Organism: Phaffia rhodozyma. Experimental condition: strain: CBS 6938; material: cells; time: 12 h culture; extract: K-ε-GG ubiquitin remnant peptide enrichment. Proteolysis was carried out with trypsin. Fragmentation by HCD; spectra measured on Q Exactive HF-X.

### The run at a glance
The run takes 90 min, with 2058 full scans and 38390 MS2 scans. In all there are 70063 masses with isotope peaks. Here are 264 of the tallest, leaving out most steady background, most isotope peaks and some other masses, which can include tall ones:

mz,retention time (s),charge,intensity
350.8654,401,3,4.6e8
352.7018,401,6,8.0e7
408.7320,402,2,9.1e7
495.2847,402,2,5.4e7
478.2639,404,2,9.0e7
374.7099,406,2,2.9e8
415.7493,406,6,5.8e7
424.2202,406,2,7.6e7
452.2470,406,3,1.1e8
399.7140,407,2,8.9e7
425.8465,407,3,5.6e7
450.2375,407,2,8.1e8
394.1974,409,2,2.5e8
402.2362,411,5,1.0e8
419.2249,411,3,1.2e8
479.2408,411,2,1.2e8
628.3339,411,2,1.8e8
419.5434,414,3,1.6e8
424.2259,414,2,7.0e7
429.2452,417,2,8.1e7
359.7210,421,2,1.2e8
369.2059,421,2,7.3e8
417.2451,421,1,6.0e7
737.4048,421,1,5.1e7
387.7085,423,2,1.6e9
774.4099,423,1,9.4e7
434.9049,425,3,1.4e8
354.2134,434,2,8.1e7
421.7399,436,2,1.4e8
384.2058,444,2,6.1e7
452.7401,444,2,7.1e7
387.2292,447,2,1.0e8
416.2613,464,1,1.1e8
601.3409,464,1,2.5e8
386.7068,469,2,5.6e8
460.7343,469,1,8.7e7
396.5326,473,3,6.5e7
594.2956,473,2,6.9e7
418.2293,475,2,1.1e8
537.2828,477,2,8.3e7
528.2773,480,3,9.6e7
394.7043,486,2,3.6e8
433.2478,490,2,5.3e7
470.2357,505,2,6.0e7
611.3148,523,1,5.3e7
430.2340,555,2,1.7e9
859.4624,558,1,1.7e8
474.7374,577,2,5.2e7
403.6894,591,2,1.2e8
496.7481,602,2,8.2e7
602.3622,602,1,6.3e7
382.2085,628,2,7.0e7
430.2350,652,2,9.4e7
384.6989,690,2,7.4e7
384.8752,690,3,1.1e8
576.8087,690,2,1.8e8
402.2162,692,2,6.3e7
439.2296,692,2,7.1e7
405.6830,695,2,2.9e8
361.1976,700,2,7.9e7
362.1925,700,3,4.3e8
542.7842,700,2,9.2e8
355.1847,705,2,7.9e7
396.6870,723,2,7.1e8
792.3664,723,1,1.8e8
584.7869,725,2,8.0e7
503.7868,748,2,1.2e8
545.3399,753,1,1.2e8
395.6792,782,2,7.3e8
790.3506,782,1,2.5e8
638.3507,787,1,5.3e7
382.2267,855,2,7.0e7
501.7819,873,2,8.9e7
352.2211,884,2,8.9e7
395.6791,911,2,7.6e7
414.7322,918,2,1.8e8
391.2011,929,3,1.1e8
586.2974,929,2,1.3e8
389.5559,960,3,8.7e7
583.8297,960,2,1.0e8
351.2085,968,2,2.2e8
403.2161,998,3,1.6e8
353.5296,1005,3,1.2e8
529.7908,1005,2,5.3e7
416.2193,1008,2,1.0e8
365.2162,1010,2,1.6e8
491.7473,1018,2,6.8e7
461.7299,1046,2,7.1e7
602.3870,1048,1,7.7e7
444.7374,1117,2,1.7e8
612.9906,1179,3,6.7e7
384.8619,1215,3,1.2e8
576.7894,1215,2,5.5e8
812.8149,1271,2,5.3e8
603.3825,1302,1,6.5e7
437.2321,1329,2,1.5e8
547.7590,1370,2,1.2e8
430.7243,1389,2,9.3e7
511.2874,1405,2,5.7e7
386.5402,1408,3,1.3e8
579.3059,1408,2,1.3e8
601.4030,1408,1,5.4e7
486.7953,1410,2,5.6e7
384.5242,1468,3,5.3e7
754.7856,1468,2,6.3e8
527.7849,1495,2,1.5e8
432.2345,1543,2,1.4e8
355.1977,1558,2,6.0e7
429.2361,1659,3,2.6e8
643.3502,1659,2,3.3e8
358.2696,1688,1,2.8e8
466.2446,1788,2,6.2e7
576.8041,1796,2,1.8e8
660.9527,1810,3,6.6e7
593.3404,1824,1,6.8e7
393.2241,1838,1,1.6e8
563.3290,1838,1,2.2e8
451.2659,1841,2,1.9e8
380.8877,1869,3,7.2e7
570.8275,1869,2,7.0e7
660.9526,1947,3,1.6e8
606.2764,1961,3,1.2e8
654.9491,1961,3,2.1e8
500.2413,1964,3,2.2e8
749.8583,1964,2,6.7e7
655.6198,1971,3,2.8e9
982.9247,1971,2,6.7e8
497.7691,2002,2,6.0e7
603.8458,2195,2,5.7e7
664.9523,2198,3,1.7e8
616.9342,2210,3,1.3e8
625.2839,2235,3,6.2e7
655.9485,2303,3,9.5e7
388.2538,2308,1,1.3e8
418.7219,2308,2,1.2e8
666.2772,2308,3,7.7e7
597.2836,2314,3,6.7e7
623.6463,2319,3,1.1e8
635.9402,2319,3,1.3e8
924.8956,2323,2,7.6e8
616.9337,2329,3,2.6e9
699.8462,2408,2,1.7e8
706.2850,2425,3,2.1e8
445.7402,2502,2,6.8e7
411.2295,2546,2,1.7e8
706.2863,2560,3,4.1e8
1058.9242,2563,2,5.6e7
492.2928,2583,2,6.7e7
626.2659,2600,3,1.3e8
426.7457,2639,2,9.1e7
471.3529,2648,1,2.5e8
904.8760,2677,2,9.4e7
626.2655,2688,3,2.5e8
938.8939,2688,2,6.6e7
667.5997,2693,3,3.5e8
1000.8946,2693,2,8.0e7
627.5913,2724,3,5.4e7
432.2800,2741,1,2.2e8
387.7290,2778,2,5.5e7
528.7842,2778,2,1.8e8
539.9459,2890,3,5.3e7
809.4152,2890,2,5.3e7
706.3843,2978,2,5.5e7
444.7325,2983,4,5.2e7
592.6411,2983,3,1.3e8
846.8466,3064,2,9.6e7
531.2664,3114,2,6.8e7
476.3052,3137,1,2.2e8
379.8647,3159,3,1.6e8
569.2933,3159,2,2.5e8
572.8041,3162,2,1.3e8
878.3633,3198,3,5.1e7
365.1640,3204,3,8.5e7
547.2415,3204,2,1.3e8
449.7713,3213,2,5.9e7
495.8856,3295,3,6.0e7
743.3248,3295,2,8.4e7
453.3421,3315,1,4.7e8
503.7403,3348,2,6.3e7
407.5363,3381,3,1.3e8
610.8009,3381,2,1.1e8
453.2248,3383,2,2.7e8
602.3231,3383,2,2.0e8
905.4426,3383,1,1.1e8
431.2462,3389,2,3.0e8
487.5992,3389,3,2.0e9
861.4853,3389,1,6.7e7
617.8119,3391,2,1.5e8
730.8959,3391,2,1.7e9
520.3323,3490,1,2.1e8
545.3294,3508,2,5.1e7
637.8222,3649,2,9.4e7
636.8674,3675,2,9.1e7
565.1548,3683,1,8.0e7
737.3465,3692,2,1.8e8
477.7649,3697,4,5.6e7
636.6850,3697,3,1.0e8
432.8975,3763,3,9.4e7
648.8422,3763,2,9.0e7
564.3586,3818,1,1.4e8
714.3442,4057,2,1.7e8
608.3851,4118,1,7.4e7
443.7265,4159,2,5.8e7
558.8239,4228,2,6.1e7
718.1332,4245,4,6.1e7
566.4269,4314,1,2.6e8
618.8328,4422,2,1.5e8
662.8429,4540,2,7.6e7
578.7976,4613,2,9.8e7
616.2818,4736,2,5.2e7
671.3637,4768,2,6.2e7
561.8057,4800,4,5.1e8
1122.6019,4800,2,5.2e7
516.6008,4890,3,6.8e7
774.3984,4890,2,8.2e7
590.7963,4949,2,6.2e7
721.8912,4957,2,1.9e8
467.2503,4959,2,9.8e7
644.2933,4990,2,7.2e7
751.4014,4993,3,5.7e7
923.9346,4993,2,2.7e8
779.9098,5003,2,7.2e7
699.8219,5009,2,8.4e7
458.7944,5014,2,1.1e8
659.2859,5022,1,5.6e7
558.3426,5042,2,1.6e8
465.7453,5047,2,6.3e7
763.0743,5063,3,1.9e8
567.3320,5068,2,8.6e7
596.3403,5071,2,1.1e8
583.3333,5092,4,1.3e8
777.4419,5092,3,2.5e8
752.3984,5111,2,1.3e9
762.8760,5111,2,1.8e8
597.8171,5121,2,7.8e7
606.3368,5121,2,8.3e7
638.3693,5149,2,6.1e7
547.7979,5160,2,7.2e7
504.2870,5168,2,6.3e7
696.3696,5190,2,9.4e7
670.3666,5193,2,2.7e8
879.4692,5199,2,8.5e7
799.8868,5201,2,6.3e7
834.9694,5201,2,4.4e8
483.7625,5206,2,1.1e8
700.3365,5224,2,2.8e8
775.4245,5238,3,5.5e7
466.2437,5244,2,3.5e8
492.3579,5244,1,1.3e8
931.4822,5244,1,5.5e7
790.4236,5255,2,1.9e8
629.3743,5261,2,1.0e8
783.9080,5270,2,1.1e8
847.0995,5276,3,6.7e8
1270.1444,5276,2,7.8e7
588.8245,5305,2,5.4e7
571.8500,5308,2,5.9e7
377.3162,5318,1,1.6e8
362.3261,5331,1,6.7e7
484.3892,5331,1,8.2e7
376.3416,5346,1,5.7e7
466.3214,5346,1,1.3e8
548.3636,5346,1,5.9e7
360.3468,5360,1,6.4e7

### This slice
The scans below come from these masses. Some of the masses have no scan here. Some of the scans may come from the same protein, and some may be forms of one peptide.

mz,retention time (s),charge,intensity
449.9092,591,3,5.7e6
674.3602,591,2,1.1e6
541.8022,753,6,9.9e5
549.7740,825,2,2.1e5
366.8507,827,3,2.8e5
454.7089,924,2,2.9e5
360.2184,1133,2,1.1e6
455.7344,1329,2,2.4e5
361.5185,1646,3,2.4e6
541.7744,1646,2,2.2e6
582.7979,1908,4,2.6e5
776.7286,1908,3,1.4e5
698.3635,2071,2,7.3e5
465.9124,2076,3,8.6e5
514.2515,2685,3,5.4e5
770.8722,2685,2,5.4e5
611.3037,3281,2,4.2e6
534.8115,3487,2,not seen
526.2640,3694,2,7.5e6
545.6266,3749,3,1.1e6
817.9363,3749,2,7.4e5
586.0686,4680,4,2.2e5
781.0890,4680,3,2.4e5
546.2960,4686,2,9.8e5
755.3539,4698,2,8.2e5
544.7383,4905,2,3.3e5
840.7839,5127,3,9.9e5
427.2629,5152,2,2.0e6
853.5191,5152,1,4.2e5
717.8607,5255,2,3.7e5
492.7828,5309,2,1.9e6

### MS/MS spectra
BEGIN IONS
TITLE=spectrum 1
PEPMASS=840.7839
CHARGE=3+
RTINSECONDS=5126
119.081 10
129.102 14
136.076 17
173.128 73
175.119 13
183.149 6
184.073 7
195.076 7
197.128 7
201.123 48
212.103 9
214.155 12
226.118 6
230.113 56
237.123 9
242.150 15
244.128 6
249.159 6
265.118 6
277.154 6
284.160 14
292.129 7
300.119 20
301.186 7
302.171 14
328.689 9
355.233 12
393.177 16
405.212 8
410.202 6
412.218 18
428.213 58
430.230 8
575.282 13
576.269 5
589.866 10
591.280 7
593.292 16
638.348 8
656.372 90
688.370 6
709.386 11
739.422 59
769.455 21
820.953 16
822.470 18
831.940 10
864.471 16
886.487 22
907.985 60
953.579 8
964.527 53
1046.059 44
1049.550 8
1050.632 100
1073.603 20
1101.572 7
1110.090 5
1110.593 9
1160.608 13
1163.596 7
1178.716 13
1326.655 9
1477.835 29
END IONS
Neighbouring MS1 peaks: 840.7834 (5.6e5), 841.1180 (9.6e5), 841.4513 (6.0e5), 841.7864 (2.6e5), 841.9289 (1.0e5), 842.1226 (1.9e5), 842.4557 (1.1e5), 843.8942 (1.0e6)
Possible identities:
1. SLTQYLSSYPSDKPIALPAAIER (99%)
Source protein: Uncharacterized protein (A0A0F7STK5, Phaffia rhodozyma)
Identified fragments: y10+ 1050.632; y6+ 656.372; a2+ 173.128; y17++ 907.985; y14++ 739.422; internal PSDK 428.213; internal TQ 230.113; y18++ 964.527; b2+ 201.123; y19++ 1046.059; y14+ 1477.835; y7+ 769.455; internal PSD 300.119; b4-H2O+ 412.218; Imm-Y 136.076; internal TQY 393.177; y15++ 820.953; b5+ 593.292; y16++ 864.471; b3+ 302.171; b3-H2O+ 284.160; y1+ 175.119; y11+ 1178.716; b5-H2O+ 575.282; y21++ 1160.608; y11++ 589.866; y6++ 328.689; y20++ isotope 1110.593; internal TQ-H2O 212.103; b4+ 430.230; internal QYL 405.212; internal PSDKPI 638.348; y9+ 953.579; internal QY 292.129; y20-NH3++ 1101.572; internal DK 244.128; b6-H2O+ 688.370; internal YL-CO 249.159; internal YL 277.154; b5-NH3+ 576.269; y20++ 1110.090

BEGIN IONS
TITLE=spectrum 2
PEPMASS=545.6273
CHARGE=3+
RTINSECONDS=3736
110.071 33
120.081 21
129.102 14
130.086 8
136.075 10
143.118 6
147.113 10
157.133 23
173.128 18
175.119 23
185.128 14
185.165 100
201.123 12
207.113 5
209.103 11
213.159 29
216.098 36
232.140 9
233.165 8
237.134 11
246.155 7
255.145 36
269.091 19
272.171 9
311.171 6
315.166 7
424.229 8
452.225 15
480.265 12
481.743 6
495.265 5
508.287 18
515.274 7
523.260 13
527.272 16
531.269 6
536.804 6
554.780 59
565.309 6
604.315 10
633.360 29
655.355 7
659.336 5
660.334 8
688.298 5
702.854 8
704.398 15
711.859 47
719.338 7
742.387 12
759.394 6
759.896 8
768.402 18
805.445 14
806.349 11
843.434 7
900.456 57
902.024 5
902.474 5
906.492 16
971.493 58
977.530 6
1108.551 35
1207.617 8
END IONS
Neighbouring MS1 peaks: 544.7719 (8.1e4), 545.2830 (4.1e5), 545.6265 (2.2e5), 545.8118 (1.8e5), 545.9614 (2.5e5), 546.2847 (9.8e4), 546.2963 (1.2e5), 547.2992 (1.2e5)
Possible identities:
1. VLSQVHAGTSFGYIR (99%)
Source protein: Thioredoxin/protein disulfide isomerase (A0A0F7SNG8, Phaffia rhodozyma)
Identified fragments: a2+ 185.165; y10++ 554.780; y9+ 971.493; y8+ 900.456; y13++ 711.859; internal SQ 216.098; y10+ 1108.551; Imm-H 110.071; b2+ 213.159; y1+ 175.119; Imm-F 120.081; y4+ 508.287; y14++ 768.402; internal LS-CO 173.128; internal SQVH 452.225; y6+ 742.387; internal LS 201.123; internal VH 237.134; internal HA 209.103; y11++ 604.315; Imm-Y 136.075; y14-H2O++ isotope 759.896; y13-H2O++ 702.854; y11+ 1207.617; y5+ 655.355; internal SQV 315.166; y7+ 843.434; y14-H2O++ 759.394; y12-H2O++ 659.336

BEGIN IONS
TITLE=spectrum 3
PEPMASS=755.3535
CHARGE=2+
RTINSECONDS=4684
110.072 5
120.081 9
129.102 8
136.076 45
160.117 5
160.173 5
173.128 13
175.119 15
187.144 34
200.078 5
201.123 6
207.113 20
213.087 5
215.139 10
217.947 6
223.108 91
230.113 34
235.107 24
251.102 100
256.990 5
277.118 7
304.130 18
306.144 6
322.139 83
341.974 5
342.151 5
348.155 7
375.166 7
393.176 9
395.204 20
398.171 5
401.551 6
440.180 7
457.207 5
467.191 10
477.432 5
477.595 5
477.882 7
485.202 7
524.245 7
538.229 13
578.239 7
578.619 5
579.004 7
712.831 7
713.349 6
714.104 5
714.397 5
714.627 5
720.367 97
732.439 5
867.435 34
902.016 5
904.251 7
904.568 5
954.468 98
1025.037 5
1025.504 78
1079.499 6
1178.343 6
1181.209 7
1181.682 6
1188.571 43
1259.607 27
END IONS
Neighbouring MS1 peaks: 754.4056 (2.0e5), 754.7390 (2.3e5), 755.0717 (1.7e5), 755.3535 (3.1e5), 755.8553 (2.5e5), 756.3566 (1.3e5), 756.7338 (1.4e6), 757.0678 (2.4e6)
Possible identities:
1. SYAYASFPVEGYR (99%)
Source protein: Beta-fructofuranosidase (INV, J7HDY4, Phaffia rhodozyma)
Identified fragments: b2+ 251.102; y8+ 954.468; y6+ 720.367; a2+ 223.108; b3+ 322.139; y9+ 1025.504; Imm-Y 136.076; y10+ 1188.571; y7+ 867.435; y11+ 1259.607; internal YA 235.107; internal YA-CO 207.113; y3+ 395.204; b3-H2O+ 304.130; y1+ 175.119; b5-H2O+ 538.229; b4-H2O+ 467.191; internal AYAS 393.176; Imm-F 120.081; b4+ 485.202; y4+ 524.245; internal AYA 306.144; a4+ 457.207; internal YAY 398.171

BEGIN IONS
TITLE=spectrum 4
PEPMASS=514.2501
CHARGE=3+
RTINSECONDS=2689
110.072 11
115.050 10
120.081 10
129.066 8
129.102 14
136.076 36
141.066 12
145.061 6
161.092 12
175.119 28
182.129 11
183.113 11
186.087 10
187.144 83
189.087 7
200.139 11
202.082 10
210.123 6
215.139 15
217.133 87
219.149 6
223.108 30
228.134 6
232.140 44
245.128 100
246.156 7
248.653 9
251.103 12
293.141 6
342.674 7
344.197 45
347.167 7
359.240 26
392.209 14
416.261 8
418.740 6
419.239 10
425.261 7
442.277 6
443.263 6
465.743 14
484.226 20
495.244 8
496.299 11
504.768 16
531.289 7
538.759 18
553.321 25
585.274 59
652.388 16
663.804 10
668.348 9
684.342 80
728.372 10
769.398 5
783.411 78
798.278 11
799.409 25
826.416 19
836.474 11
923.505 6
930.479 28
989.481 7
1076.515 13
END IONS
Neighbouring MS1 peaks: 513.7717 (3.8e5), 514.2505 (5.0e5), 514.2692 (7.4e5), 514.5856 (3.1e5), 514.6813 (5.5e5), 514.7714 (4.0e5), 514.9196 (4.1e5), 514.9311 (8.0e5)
Possible identities:
1. TLSYSYGTHDIQR (99%)
Source protein: Protein required for meiotic chromosome segregation (A0A0F7SUN4, Phaffia rhodozyma)
Identified fragments: a2+ 187.144; Imm-Y 136.076; y1+ 175.119; y7+ 826.416; y9++ 538.759; b2+ 215.139; y9+ 1076.515; Imm-H 110.072; y11++ 663.804; y5+ 668.348; y3+ 416.261; y8++ 495.244; y4+ 531.289; y8+ 989.481; y6+ 769.398
Likely interfering peptide: TSSNLNSPSNILHR, charge 3, m/z 513.93; its peaks: b2+ 189.087; y3+ 425.261; y5+ 652.388; y7+ 836.474; y8+ 923.505

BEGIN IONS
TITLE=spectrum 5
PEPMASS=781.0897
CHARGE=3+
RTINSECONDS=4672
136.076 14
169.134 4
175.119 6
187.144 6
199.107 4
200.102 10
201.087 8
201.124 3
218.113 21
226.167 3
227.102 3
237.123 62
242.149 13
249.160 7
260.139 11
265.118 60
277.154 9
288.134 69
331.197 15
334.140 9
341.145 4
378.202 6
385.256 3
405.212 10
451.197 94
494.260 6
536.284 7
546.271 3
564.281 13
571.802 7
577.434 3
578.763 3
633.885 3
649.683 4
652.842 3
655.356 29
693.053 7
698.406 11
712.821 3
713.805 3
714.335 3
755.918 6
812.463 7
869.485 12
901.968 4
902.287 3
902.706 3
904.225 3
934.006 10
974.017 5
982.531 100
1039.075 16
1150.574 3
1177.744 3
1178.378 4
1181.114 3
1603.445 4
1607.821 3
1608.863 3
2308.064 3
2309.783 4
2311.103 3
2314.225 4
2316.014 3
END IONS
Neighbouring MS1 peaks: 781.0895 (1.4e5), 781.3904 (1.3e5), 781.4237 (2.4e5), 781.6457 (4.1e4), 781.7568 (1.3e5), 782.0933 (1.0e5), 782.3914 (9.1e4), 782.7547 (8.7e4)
Possible identities:
1. TYLPENLDEK(gg)ELIQRPLR (99%)
Source protein: Uncharacterized protein (A0A0F7STK5, Phaffia rhodozyma)
Identified fragments: y15++ 982.531; a2+ 237.123; b2+ 265.118; y15+++ 655.356; y16++ 1039.075; Imm-Y 136.076; internal IQ 242.149; y13++ 869.485; y10++ 698.406; y14++ 934.006; internal YL 277.154; internal YL-CO 249.160; y16+++ 693.053; y12++ 812.463; y11++ 755.918; b3+ 378.202; y1+ 175.119; y15-NH3++ 974.017; internal PE-CO 199.107; internal PEN 341.145; y3+ 385.256; internal PE 227.102; y9++ 633.885

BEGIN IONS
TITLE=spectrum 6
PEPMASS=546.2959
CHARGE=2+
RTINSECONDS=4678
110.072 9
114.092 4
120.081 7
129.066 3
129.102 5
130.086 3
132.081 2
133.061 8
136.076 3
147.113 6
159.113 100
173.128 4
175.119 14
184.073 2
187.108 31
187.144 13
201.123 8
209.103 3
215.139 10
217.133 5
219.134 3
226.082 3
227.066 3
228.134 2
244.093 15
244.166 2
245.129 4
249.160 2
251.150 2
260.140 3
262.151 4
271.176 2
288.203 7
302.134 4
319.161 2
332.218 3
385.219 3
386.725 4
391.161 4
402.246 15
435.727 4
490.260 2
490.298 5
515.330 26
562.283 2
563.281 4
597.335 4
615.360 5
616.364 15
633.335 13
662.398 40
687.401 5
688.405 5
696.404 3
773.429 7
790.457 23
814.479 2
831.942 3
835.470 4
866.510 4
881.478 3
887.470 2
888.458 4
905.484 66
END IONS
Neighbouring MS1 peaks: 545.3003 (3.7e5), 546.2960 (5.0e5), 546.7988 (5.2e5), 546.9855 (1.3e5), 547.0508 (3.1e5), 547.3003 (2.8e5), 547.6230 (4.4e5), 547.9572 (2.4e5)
Possible identities:
1. SVDQFLNIR (99%)
Source protein: U6 snrna-associated sm-like protein lsm2 (A0A0F7SJU2, Phaffia rhodozyma)
Identified fragments: a2+ 159.113; y7+ 905.484; y5+ 662.398; b2+ 187.108; y4+ 515.330; y6+ 790.457; y3+ 402.246; internal DQ 244.093; y1+ 175.119; y6-NH3+ 773.429; Imm-F 120.081; y2+ 288.203; b3+ 302.134; y7-NH3+ 888.458; internal DQF 391.161; y3-NH3+ 385.219; y7-H2O+ 887.470; y2-NH3+ 271.176; internal LN 228.134

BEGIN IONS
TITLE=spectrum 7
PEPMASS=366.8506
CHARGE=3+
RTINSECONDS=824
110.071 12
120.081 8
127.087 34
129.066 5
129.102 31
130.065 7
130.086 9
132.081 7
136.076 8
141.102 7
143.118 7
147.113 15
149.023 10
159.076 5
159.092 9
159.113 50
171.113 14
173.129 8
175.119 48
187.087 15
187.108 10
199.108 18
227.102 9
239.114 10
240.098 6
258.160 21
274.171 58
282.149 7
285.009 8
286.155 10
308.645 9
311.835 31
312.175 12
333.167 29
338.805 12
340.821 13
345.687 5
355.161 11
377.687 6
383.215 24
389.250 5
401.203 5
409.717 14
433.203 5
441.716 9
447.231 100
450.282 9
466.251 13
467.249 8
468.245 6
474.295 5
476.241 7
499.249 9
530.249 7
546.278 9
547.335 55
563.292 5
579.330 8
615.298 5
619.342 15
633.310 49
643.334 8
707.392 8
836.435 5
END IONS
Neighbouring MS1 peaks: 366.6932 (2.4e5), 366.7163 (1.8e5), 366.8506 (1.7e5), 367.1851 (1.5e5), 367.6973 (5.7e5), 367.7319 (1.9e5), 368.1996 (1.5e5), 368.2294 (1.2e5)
Possible identities:
1. TPEQLM(ox)AHR (99%)
Source protein: Uncharacterized protein (A0A0F7STK5, Phaffia rhodozyma)
Identified fragments: y1+ 175.119; y8+++ 333.167; y3+ 383.215; b2+ 199.108; a2+ 171.113; y4-CH4SO+ 466.251; y2+ 312.175; Imm-H 110.071; y7-H2O++ 441.716; y8++ 499.249; y6-CH4SO+ 707.392; y8-CH4SO++ 467.249; y5+ 643.334; y4+ 530.249; y6-NH3++ 377.687; y7-CH4SO+ 836.435

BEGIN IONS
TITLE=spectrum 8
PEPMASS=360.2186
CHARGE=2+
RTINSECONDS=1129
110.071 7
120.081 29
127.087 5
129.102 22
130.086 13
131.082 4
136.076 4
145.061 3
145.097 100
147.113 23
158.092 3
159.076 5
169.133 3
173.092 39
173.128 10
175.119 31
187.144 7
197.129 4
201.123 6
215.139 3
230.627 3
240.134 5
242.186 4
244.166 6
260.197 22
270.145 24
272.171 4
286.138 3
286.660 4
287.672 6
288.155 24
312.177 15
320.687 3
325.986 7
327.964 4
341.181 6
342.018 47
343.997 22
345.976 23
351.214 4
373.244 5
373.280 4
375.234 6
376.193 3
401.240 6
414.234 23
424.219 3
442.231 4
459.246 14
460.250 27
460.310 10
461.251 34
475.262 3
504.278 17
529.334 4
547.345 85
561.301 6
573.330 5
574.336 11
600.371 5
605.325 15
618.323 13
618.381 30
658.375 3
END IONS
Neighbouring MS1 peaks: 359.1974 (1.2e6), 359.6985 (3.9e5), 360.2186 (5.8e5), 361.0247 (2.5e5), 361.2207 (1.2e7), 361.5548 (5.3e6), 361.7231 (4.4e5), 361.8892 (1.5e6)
Possible identities:
1. TASSLIK (65%)
2. TASSILK (35%)
The I/L forms fit the peaks equally well.
Source protein: Beta-fructofuranosidase (INV, J7HDY4, Phaffia rhodozyma)
Identified fragments (best match): a2+ 145.097; y5+ 547.345; b2+ 173.092; y6+ 618.381; internal SSL-H2O 270.145; internal SSL 288.155; y1+ 147.113; y1-H2O+ 129.102; y2+ 260.197; y1-NH3+ 130.086; y4+ 460.310; internal SSLI 401.240; y6-H2O+ 600.371; y3+ 373.280; y5-H2O+ 529.334; p-H2O++ 351.214; b5-H2O+ 442.231; y2-H2O+ 242.186

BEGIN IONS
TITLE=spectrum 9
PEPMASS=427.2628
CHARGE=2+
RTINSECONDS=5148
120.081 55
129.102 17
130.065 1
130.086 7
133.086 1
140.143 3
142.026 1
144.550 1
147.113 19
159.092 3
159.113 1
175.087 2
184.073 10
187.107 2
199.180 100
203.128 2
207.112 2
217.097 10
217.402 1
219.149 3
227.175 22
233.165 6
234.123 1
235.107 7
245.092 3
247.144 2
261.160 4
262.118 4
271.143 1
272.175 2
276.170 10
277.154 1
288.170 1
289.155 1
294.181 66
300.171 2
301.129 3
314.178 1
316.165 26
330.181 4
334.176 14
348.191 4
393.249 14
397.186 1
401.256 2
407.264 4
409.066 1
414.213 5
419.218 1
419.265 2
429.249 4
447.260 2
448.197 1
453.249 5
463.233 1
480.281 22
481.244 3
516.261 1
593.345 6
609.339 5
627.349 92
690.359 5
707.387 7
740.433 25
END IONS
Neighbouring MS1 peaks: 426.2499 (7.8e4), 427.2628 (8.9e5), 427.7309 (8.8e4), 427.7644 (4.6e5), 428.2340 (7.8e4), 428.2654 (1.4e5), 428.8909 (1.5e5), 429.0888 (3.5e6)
Possible identities:
1. LLFSVFK (99%)
Source protein: U6 snrna-associated sm-like protein lsm2 (A0A0F7SJU2, Phaffia rhodozyma)
Identified fragments: a2+ 199.180; y5+ 627.349; y2+ 294.181; Imm-F 120.081; internal FSV-H2O 316.165; y6+ 740.433; b2+ 227.175; y4+ 480.281; y1+ 147.113; y1-H2O+ 129.102; y3+ 393.249; internal FSV 334.176; internal FS-H2O 217.097; y2-H2O+ 276.170; y1-NH3+ 130.086; internal FS 235.107; internal LF-CO 233.165; y5-H2O+ 609.339; internal LFS-H2O 330.181; internal LF 261.160; internal LFS 348.191; internal VF-CO 219.149; internal FSVF 481.244; internal SV 187.107; internal FS-CO 207.112; internal LFSV 447.260; internal VF 247.144; y5++ 314.178; internal SV-CO 159.113; y2-NH3+ 277.154

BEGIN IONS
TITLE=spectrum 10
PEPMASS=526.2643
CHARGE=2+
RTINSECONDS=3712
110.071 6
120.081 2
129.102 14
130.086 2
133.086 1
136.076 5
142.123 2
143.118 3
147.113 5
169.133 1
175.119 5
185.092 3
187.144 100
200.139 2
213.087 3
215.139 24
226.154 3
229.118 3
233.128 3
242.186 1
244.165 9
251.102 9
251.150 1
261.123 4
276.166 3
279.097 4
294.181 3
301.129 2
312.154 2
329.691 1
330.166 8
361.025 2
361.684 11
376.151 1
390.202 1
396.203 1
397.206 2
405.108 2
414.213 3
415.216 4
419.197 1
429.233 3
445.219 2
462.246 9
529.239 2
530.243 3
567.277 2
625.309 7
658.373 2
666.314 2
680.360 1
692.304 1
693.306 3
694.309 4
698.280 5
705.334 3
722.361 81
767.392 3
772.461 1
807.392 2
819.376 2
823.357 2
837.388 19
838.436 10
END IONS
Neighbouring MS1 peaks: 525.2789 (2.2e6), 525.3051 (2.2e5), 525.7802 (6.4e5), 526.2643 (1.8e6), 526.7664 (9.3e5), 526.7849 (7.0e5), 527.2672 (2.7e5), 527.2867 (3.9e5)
Possible identities:
1. TLDPYWTR (99%)
Source protein: Uncharacterized protein (A0A0F7STK5, Phaffia rhodozyma)
Identified fragments: a2+ 187.144; y5+ 722.361; b2+ 215.139; y6+ 837.388; y5++ 361.684; y3+ 462.246; b3+ 330.166; y4+ 625.309; Imm-Y 136.076; y1+ 175.119; internal PY 261.123; internal PY-CO 233.128; y5-NH3+ 705.334; internal DP-CO 185.092; internal DP 213.087; y2+ 276.166; internal LD 229.118; y3-NH3+ 445.219; y6-H2O+ 819.376; b3-H2O+ 312.154; y6++ 419.197; internal DPY 376.151

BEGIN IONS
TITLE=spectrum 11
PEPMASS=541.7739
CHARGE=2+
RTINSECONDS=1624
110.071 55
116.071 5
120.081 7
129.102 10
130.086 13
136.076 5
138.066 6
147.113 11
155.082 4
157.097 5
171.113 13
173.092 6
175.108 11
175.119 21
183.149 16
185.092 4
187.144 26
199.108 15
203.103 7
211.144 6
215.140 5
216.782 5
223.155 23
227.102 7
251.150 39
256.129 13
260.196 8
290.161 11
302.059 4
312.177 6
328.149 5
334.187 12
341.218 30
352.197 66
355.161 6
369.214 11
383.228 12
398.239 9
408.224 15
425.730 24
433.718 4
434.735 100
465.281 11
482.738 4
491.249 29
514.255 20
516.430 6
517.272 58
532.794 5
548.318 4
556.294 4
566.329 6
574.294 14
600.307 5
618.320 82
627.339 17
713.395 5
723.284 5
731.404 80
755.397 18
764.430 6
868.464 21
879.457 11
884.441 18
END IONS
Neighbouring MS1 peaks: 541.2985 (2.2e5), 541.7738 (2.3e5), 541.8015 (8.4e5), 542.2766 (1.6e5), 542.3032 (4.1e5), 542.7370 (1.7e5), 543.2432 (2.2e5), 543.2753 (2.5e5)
Relative to scan 7, the neutral mass is about 16.00 Da lighter. The peaks in common include scan 7's b2+, y1+ and y2+. Shifted by that mass, divided by the ion's charge: scan 7's y4+ to 514.255, y5+ to 627.339, y8++ to 491.249.
Possible identities:
1. TPEQLMAHR (99%)
Source protein: Uncharacterized protein (A0A0F7STK5, Phaffia rhodozyma)
Identified fragments: Imm-H 110.071; y8++ 491.249; y1+ 175.119; y4+ 514.255; y7+ 884.441; y6+ 755.397; y5+ 627.339; b2+ 199.108; a2+ 171.113; internal PEQ 355.161; y2+ 312.177; b3+ 328.149; y7-H2O++ 433.718; y8-NH3++ 482.738
Likely interfering peptide: TLHLTPTGSR, charge 2, m/z 541.80; its peaks: b2+ 215.140; b3+ 352.197; b4+ 465.281; y5+ 517.272; b5+ 566.329; y6+ 618.320; y7+ 731.404; b7+ 764.430; y8+ 868.464

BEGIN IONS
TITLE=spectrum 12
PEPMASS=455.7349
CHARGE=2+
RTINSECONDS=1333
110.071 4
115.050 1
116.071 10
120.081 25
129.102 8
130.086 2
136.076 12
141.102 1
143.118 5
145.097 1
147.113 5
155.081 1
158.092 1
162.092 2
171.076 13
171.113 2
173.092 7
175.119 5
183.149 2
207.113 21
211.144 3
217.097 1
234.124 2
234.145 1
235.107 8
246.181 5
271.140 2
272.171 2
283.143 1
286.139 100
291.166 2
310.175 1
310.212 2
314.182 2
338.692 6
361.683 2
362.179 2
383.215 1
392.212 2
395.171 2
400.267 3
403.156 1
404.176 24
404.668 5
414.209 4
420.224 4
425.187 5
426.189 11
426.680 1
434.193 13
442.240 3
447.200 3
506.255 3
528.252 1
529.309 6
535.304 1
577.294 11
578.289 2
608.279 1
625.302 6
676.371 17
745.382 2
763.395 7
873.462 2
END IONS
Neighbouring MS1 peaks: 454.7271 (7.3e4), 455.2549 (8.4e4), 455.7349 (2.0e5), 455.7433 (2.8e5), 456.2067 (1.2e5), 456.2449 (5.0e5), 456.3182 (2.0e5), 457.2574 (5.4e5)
Possible identities:
1. FSVANTGSK (99%)
Source protein: Uncharacterized protein (A0A0F7STK5, Phaffia rhodozyma)
Identified fragments: Imm-F 120.081; a2+ 207.113; y6+ 577.294; b2+ 235.107; y1-H2O+ 129.102; y8+ 763.395; y1+ 147.113; y5+ 506.255; y1-NH3+ 130.086; y3+ 291.166; y4+ 392.212; y8-H2O+ 745.382; b2-H2O+ 217.097; y2+ 234.145

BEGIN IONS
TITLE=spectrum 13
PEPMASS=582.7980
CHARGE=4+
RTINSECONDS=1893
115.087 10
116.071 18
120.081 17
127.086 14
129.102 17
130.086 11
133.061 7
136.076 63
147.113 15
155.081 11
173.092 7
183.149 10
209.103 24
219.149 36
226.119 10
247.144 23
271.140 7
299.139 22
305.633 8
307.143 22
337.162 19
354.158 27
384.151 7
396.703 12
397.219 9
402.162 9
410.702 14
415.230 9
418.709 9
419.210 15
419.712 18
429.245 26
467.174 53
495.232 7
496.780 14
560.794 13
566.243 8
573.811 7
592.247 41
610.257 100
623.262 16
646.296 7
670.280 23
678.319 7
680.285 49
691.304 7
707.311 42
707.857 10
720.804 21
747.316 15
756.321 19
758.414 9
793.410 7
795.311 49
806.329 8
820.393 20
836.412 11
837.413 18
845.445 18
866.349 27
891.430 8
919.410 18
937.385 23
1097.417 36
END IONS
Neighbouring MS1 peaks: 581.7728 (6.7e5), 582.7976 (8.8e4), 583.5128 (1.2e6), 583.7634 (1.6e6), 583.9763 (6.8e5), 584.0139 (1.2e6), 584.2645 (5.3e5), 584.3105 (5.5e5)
Possible identities:
1. GPNGPNRPQLSTTYSSK(gg)GPQK (90%)
Source protein: chitin synthase (A0A0F7SY79, Phaffia rhodozyma)
Identified fragments: Imm-Y 136.076; y4+ 429.245; b16-H2O++ 820.393; y7+ 845.445; y1-H2O+ 129.102; y1+ 147.113; a2+ 127.086; b2+ 155.081; y1-NH3+ 130.086; y6+ 758.414

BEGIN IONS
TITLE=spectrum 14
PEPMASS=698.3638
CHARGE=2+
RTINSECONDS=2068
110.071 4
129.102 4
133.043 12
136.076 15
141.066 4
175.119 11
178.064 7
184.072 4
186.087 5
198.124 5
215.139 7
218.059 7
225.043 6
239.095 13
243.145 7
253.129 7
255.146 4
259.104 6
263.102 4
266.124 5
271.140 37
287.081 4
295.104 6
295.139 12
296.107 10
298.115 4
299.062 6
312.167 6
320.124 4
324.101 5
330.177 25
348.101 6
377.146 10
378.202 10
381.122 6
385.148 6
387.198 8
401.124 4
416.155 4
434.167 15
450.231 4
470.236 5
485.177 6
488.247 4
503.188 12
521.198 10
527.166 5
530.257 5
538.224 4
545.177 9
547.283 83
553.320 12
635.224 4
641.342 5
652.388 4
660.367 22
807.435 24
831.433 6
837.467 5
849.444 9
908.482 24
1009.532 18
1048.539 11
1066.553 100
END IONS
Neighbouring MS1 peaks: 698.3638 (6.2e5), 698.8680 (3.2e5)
Possible identities:
1. SK(gg)GTTFLPSTSR (99%)
Source protein: chitin synthase (A0A0F7SY79, Phaffia rhodozyma)
Identified fragments: y10+ 1066.553; y5+ 547.283; b2+ 330.177; y7+ 807.435; y8+ 908.482; y6+ 660.367; y9+ 1009.532; y1+ 175.119; y10-H2O+ 1048.539; b7+ 849.444; b3+ 387.198; b2-H2O+ 312.167; b7-H2O+ 831.433; b4-H2O+ 470.236; y5-NH3+ 530.257; b4+ 488.247; y4+ 450.231

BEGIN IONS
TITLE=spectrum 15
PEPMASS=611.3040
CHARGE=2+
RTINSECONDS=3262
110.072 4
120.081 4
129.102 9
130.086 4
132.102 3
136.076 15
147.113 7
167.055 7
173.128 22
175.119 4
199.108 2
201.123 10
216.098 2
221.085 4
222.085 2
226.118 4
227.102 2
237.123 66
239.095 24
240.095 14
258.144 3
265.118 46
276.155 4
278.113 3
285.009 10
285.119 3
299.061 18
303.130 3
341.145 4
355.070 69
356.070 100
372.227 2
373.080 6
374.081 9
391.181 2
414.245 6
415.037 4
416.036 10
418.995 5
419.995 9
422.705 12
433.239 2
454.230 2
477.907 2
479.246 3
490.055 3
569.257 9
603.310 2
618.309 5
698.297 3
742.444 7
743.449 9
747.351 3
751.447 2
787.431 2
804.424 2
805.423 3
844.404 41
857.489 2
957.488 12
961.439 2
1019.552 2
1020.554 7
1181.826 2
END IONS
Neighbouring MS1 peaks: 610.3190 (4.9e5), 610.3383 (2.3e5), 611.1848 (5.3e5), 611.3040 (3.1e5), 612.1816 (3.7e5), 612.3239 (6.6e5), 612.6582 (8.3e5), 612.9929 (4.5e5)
Against scan 5, the neutral mass is about 1119.65 Da lighter. The peaks in common include scan 5's b2+. Moved by the same mass, divided by the ion's charge: that scan's y15++ to 422.705 (y7++ here), y16++ to 479.246 (y8++ here).
Possible identities:
1. TYLPENLDEK (99%)
Source protein: Uncharacterized protein (A0A0F7STK5, Phaffia rhodozyma)
Identified fragments: a2+ 237.123; b2+ 265.118; y7+ 844.404; Imm-Y 136.076; y8+ 957.488; y7++ 422.705; y1-H2O+ 129.102; internal PENLD 569.257; y1+ 147.113; y5+ 618.309; internal PEN 341.145; y2+ 276.155; y1-NH3+ 130.086; y6+ 747.351; y2-H2O+ 258.144; y8++ 479.246; internal PENLDE 698.297; y3+ 391.181; internal LPEN 454.230
Likely interfering peptide: TVYNPLVQGTK, charge 2, m/z 610.34; its peaks: b2+ 201.123; y4+ 433.239; y7+ 742.444; b7+ 787.431; y9+ 1019.552

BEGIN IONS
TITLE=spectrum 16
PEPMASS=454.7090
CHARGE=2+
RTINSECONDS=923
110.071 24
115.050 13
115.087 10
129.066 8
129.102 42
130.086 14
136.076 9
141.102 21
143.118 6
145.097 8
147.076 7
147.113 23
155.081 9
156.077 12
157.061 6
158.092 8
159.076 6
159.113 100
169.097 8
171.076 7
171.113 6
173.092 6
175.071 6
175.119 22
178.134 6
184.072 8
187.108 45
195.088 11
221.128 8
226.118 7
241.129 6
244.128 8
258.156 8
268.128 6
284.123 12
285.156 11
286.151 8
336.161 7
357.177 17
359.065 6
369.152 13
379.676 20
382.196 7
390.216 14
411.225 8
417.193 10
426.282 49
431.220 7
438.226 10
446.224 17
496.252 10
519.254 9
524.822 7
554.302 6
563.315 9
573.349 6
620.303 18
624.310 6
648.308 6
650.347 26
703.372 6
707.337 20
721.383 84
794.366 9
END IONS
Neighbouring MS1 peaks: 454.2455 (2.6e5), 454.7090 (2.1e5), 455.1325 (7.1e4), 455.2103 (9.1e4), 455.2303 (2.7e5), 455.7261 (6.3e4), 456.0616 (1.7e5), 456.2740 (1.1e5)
Possible identities:
1. GGSSTEGWK (90%)
Source protein: Thioredoxin/protein disulfide isomerase (A0A0F7SNG8, Phaffia rhodozyma)
Identified fragments: y1-H2O+ 129.102; y1+ 147.113; y6+ 707.337; y5+ 620.303; y1-NH3+ 130.086; y3+ 390.216; b2+ 115.050; y8-H2O++ 417.193; y4+ 519.254; y7+ 794.366; b3-H2O+ 184.072

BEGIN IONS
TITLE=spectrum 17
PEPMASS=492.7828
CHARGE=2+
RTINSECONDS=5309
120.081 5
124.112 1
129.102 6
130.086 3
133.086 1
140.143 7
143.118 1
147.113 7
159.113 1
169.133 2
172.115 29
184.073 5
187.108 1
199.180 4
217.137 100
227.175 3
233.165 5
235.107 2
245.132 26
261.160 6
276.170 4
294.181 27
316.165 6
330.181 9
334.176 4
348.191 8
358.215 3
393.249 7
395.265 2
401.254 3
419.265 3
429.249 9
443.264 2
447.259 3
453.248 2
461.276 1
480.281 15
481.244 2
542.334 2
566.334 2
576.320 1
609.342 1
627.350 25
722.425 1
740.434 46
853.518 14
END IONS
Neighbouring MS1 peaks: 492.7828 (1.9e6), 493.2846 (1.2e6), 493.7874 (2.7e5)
Compared with scan 9, the neutral mass is about 131.04 Da heavier. Shared peaks include scan 9's y1+, y2+, y3+, y4+, y5+ and y6+. Shifted by that mass: scan 9's b2+ to 358.215 (b3+ here).
Possible identities:
1. MLLFSVFK (99%)
Source protein: U6 snrna-associated sm-like protein lsm2 (A0A0F7SJU2, Phaffia rhodozyma)
Identified fragments: a2+ 217.137; y6+ 740.434; y2+ 294.181; b2+ 245.132; y5+ 627.350; y4+ 480.281; y7+ 853.518; internal LFS-H2O 330.181; internal LFS 348.191; y3+ 393.249; y1+ 147.113; internal LF 261.160; y1-H2O+ 129.102; internal FSV-H2O 316.165; Imm-F 120.081; internal LF-CO 233.165; internal FSV 334.176; internal LL-CO 199.180; y2-H2O+ 276.170; internal LFSV 447.259; b3+ 358.215; y1-NH3+ 130.086; internal LL 227.175; internal FSVF 481.244; internal FS 235.107; internal SV 187.108; y5-H2O+ 609.342; y6-H2O+ 722.425; internal LLFS 461.276; internal SV-CO 159.113

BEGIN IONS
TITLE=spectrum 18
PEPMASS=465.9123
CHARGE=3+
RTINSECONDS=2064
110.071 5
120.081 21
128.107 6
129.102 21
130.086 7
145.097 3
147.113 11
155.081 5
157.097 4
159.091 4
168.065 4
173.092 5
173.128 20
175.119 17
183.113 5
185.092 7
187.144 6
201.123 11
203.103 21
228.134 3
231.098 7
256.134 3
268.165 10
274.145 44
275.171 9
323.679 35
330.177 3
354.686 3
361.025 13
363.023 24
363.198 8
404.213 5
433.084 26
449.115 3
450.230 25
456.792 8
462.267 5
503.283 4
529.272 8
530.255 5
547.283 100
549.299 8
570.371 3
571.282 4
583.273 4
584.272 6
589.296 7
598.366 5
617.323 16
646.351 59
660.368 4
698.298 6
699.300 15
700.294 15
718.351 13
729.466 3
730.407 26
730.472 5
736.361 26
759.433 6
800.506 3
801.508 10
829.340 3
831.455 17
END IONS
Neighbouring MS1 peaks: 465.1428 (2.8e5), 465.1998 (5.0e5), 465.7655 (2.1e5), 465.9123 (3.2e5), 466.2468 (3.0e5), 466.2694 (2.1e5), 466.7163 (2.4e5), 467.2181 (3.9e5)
Same neutral mass as scan 14, at another charge and at about the same time. The peaks in common include that scan's b2+, y1+, y4+, y5+ and y6+.
Possible identities:
1. SK(gg)GTTFLPSTSR (99%)
Source protein: chitin synthase (A0A0F7SY79, Phaffia rhodozyma)
Identified fragments: y5+ 547.283; y5++ 274.145; b6+ 736.361; y4+ 450.230; Imm-F 120.081; y1+ 175.119; b6-H2O+ 718.351; y3+ 363.198; y5-H2O+ 529.272; b5+ 589.296; y5-NH3+ 530.255; b5-H2O+ 571.282; y6+ 660.368; b2+ 330.177

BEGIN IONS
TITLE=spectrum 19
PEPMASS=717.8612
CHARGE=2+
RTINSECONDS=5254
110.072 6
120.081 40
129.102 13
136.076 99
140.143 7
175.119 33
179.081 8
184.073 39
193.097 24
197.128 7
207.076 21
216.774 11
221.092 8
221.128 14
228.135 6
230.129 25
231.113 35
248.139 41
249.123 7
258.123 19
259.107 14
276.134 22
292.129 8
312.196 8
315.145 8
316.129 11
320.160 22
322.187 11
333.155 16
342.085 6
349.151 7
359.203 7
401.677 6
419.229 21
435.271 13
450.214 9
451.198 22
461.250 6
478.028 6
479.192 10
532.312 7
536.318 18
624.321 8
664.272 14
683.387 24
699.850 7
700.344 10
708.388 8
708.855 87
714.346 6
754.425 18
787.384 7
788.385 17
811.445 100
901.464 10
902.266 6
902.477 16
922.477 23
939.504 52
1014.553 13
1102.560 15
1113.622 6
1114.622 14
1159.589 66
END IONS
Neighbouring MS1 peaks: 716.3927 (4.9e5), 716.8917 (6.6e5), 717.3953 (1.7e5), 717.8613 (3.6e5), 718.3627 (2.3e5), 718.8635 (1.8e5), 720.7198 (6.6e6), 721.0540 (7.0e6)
Possible identities:
1. QFGYQGAFTLFR (99%)
Source protein: Beta-fructofuranosidase (INV, J7HDY4, Phaffia rhodozyma)
Identified fragments: y7+ 811.445; Imm-Y 136.076; p-H2O++ 708.855; y10+ 1159.589; y8+ 939.504; a2+ 248.139; Imm-F 120.081; internal FT-H2O 231.113; y1+ 175.119; internal GY-CO 193.097; y5+ 683.387; y8-NH3+ 922.477; internal AFT 320.160; b2+ 276.134; b2-H2O+ 258.123; y4+ 536.318; y6+ 754.425; b3+ 333.155; y9+ 1102.560; b2-NH3+ 259.107; internal FT-CO 221.128; b6-NH3+ 664.272; y3+ 435.271; y2+ 322.187; b3-NH3+ 316.129; b4-NH3+ 479.192; internal YQ 292.129; internal GY 221.092; b3-H2O+ 315.145; internal FT 249.123; internal GYQ 349.151; y8-H2O++ 461.250

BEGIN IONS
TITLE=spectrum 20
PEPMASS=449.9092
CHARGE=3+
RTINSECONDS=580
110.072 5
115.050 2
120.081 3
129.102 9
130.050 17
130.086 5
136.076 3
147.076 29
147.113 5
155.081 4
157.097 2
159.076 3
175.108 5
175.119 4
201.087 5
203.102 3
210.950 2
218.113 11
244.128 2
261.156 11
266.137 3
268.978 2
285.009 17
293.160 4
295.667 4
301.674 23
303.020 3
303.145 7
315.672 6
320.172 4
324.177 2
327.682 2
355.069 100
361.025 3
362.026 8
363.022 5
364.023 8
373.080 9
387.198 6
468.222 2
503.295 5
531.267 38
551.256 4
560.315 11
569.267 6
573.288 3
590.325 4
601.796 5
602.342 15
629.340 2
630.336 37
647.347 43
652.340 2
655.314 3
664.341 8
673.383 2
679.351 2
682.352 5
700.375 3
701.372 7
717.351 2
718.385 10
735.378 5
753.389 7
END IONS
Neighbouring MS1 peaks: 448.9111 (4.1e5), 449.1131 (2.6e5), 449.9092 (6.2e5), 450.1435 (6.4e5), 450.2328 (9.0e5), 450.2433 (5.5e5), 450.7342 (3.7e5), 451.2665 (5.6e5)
Possible identities:
1. YRPNVASGK(gg)GGK (99%)
Source protein: chitin synthase (A0A0F7SY79, Phaffia rhodozyma)
Identified fragments: y6+ 647.347; b4+ 531.267; b5+ 630.336; a5+ 602.342; y3+ 261.156; y5+ 560.315; y7+ 718.385; y1-H2O+ 129.102; b6+ 701.372; b2-NH3+ 303.145; internal SGK(gg) 387.198; b5++ 315.672; y4+ 503.295; y1-NH3+ 130.086; y1+ 147.113; b2+ 320.172; Imm-Y 136.076; b4++ 266.137; y7-H2O+ 700.375; y3-NH3+ 244.128; y6++ 324.177; y6-H2O+ 629.340; a6+ 673.383

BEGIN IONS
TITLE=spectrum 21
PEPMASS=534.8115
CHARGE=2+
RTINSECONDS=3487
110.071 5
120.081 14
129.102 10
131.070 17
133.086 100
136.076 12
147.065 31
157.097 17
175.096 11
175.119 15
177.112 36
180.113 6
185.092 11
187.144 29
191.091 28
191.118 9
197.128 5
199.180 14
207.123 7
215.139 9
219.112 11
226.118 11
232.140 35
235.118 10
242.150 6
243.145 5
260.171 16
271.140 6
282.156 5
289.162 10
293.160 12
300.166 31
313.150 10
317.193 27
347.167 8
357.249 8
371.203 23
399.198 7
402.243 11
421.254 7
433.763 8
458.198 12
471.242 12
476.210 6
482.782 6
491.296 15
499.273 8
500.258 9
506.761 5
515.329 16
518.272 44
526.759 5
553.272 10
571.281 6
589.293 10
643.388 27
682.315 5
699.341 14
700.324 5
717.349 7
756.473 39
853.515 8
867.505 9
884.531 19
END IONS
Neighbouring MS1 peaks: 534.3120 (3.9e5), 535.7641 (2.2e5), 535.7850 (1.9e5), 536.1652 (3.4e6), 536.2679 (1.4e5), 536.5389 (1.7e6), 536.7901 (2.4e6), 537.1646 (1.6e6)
Possible identities:
1. SPQLQLLNR (99%)
Source protein: Uncharacterized conserved protein (A0A0F7SLH2, Phaffia rhodozyma)
Identified fragments: y6+ 756.473; y5+ 643.388; y7+ 884.531; a2+ 157.097; y4+ 515.329; y8++ 491.296; y1+ 175.119; y3+ 402.243; b2+ 185.092; b3+ 313.150; y2+ 289.162; y7-NH3+ 867.505; y8-NH3++ 482.782

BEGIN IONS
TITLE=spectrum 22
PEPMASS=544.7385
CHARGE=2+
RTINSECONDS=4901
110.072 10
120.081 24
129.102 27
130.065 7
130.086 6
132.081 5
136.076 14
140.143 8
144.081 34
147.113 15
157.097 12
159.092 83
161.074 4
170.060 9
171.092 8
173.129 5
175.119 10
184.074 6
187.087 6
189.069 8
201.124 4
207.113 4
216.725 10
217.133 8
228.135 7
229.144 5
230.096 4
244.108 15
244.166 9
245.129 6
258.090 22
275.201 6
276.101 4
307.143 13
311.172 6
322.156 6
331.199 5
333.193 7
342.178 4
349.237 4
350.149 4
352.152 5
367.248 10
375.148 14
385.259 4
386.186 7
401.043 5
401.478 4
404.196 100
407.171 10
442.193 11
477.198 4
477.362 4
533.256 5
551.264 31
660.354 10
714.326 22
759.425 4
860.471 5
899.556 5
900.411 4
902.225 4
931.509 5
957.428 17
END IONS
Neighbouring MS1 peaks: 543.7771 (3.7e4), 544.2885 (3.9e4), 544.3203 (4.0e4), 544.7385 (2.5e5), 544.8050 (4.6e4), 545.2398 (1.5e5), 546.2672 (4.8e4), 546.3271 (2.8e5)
Possible identities:
1. MGWYFPC(cam)K (99%)
Source protein: chitin synthase (A0A0F7SY79, Phaffia rhodozyma)
Identified fragments: y3+ 404.196; Imm-W 159.092; y4+ 551.264; y1-H2O+ 129.102; Imm-F 120.081; y5+ 714.326; internal PC(cam) 258.090; y7+ 957.428; internal GW 244.108; y1+ 147.113; b3+ 375.148; Imm-Y 136.076; y2+ 307.143; y6-NH3++ 442.193; internal GWY 407.171; internal FP-CO 217.133; b2+ 189.069; y3-H2O+ 386.186; y1-NH3+ 130.086; internal FP 245.129; internal WY-CO 322.156; y4-H2O+ 533.256; a2+ 161.074; internal WY 350.149; y6+ 900.411; internal PC(cam)-CO 230.096

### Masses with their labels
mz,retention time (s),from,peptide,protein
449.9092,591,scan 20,YRPNVASGK(gg)GGK,chitin synthase (A0A0F7SY79)
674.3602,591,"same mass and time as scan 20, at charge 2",YRPNVASGK(gg)GGK,chitin synthase (A0A0F7SY79)
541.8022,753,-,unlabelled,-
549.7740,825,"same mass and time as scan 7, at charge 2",TPEQLM(ox)AHR,Uncharacterized protein (A0A0F7STK5)
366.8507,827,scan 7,TPEQLM(ox)AHR,Uncharacterized protein (A0A0F7STK5)
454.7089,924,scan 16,GGSSTEGWK,Thioredoxin/protein disulfide isomerase (A0A0F7SNG8)
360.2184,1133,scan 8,TASSLIK (I or L uncertain),INV
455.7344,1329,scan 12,FSVANTGSK,Uncharacterized protein (A0A0F7STK5)
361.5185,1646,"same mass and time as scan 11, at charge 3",TPEQLMAHR,Uncharacterized protein (A0A0F7STK5)
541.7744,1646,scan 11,TPEQLMAHR,Uncharacterized protein (A0A0F7STK5)
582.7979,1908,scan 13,GPNGPNRPQLSTTYSSK(gg)GPQK,chitin synthase (A0A0F7SY79)
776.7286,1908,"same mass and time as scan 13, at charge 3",GPNGPNRPQLSTTYSSK(gg)GPQK,chitin synthase (A0A0F7SY79)
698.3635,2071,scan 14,SK(gg)GTTFLPSTSR,chitin synthase (A0A0F7SY79)
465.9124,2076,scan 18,SK(gg)GTTFLPSTSR,chitin synthase (A0A0F7SY79)
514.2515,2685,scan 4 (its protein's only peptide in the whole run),TLSYSYGTHDIQR,Protein required for meiotic chromosome segregation (A0A0F7SUN4) (rests on one peptide)
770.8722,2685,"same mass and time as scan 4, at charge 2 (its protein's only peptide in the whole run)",TLSYSYGTHDIQR,Protein required for meiotic chromosome segregation (A0A0F7SUN4) (rests on one peptide)
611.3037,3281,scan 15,TYLPENLDEK,Uncharacterized protein (A0A0F7STK5)
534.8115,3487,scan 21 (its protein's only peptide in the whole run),SPQLQLLNR,Uncharacterized conserved protein (A0A0F7SLH2) (rests on one peptide)
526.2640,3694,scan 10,TLDPYWTR,Uncharacterized protein (A0A0F7STK5)
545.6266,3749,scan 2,VLSQVHAGTSFGYIR,Thioredoxin/protein disulfide isomerase (A0A0F7SNG8)
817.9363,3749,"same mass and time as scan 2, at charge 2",VLSQVHAGTSFGYIR,Thioredoxin/protein disulfide isomerase (A0A0F7SNG8)
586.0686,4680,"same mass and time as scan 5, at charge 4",TYLPENLDEK(gg)ELIQRPLR,Uncharacterized protein (A0A0F7STK5)
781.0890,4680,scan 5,TYLPENLDEK(gg)ELIQRPLR,Uncharacterized protein (A0A0F7STK5)
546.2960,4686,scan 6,SVDQFLNIR,U6 snrna-associated sm-like protein lsm2 (A0A0F7SJU2)
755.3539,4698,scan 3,SYAYASFPVEGYR,INV
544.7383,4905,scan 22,MGWYFPC(cam)K,chitin synthase (A0A0F7SY79)
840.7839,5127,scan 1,SLTQYLSSYPSDKPIALPAAIER,Uncharacterized protein (A0A0F7STK5)
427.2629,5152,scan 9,LLFSVFK,U6 snrna-associated sm-like protein lsm2 (A0A0F7SJU2)
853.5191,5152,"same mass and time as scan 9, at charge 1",LLFSVFK,U6 snrna-associated sm-like protein lsm2 (A0A0F7SJU2)
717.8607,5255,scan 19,QFGYQGAFTLFR,INV
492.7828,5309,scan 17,MLLFSVFK,U6 snrna-associated sm-like protein lsm2 (A0A0F7SJU2)

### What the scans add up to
- Scans 1, 5, 7, 10, 11, 12 and 15: 6 peptides of Uncharacterized protein (A0A0F7STK5, Phaffia rhodozyma). These scans cover residues 14-36, 39-47, 58-75, 109-116 and 191-199 of its 283 residues.
- Scans 2 and 16: 2 peptides of Thioredoxin/protein disulfide isomerase (A0A0F7SNG8, Phaffia rhodozyma). These scans cover residues 188-202 and 232-240 of its 468 residues.
- Scans 3, 8 and 19: 3 peptides of Beta-fructofuranosidase (INV, J7HDY4, Phaffia rhodozyma). These scans cover residues 375-387, 406-417 and 545-551 of its 665 residues.
- Scans 6, 9 and 17: 3 peptides of U6 snrna-associated sm-like protein lsm2 (A0A0F7SJU2, Phaffia rhodozyma). These scans cover residues 1-8 and 31-39 of its 120 residues.
- Scans 13, 14, 18, 20 and 22: 4 peptides of chitin synthase (A0A0F7SY79, Phaffia rhodozyma). These scans cover residues 51-71, 357-364 and 561-584 of its 1364 residues.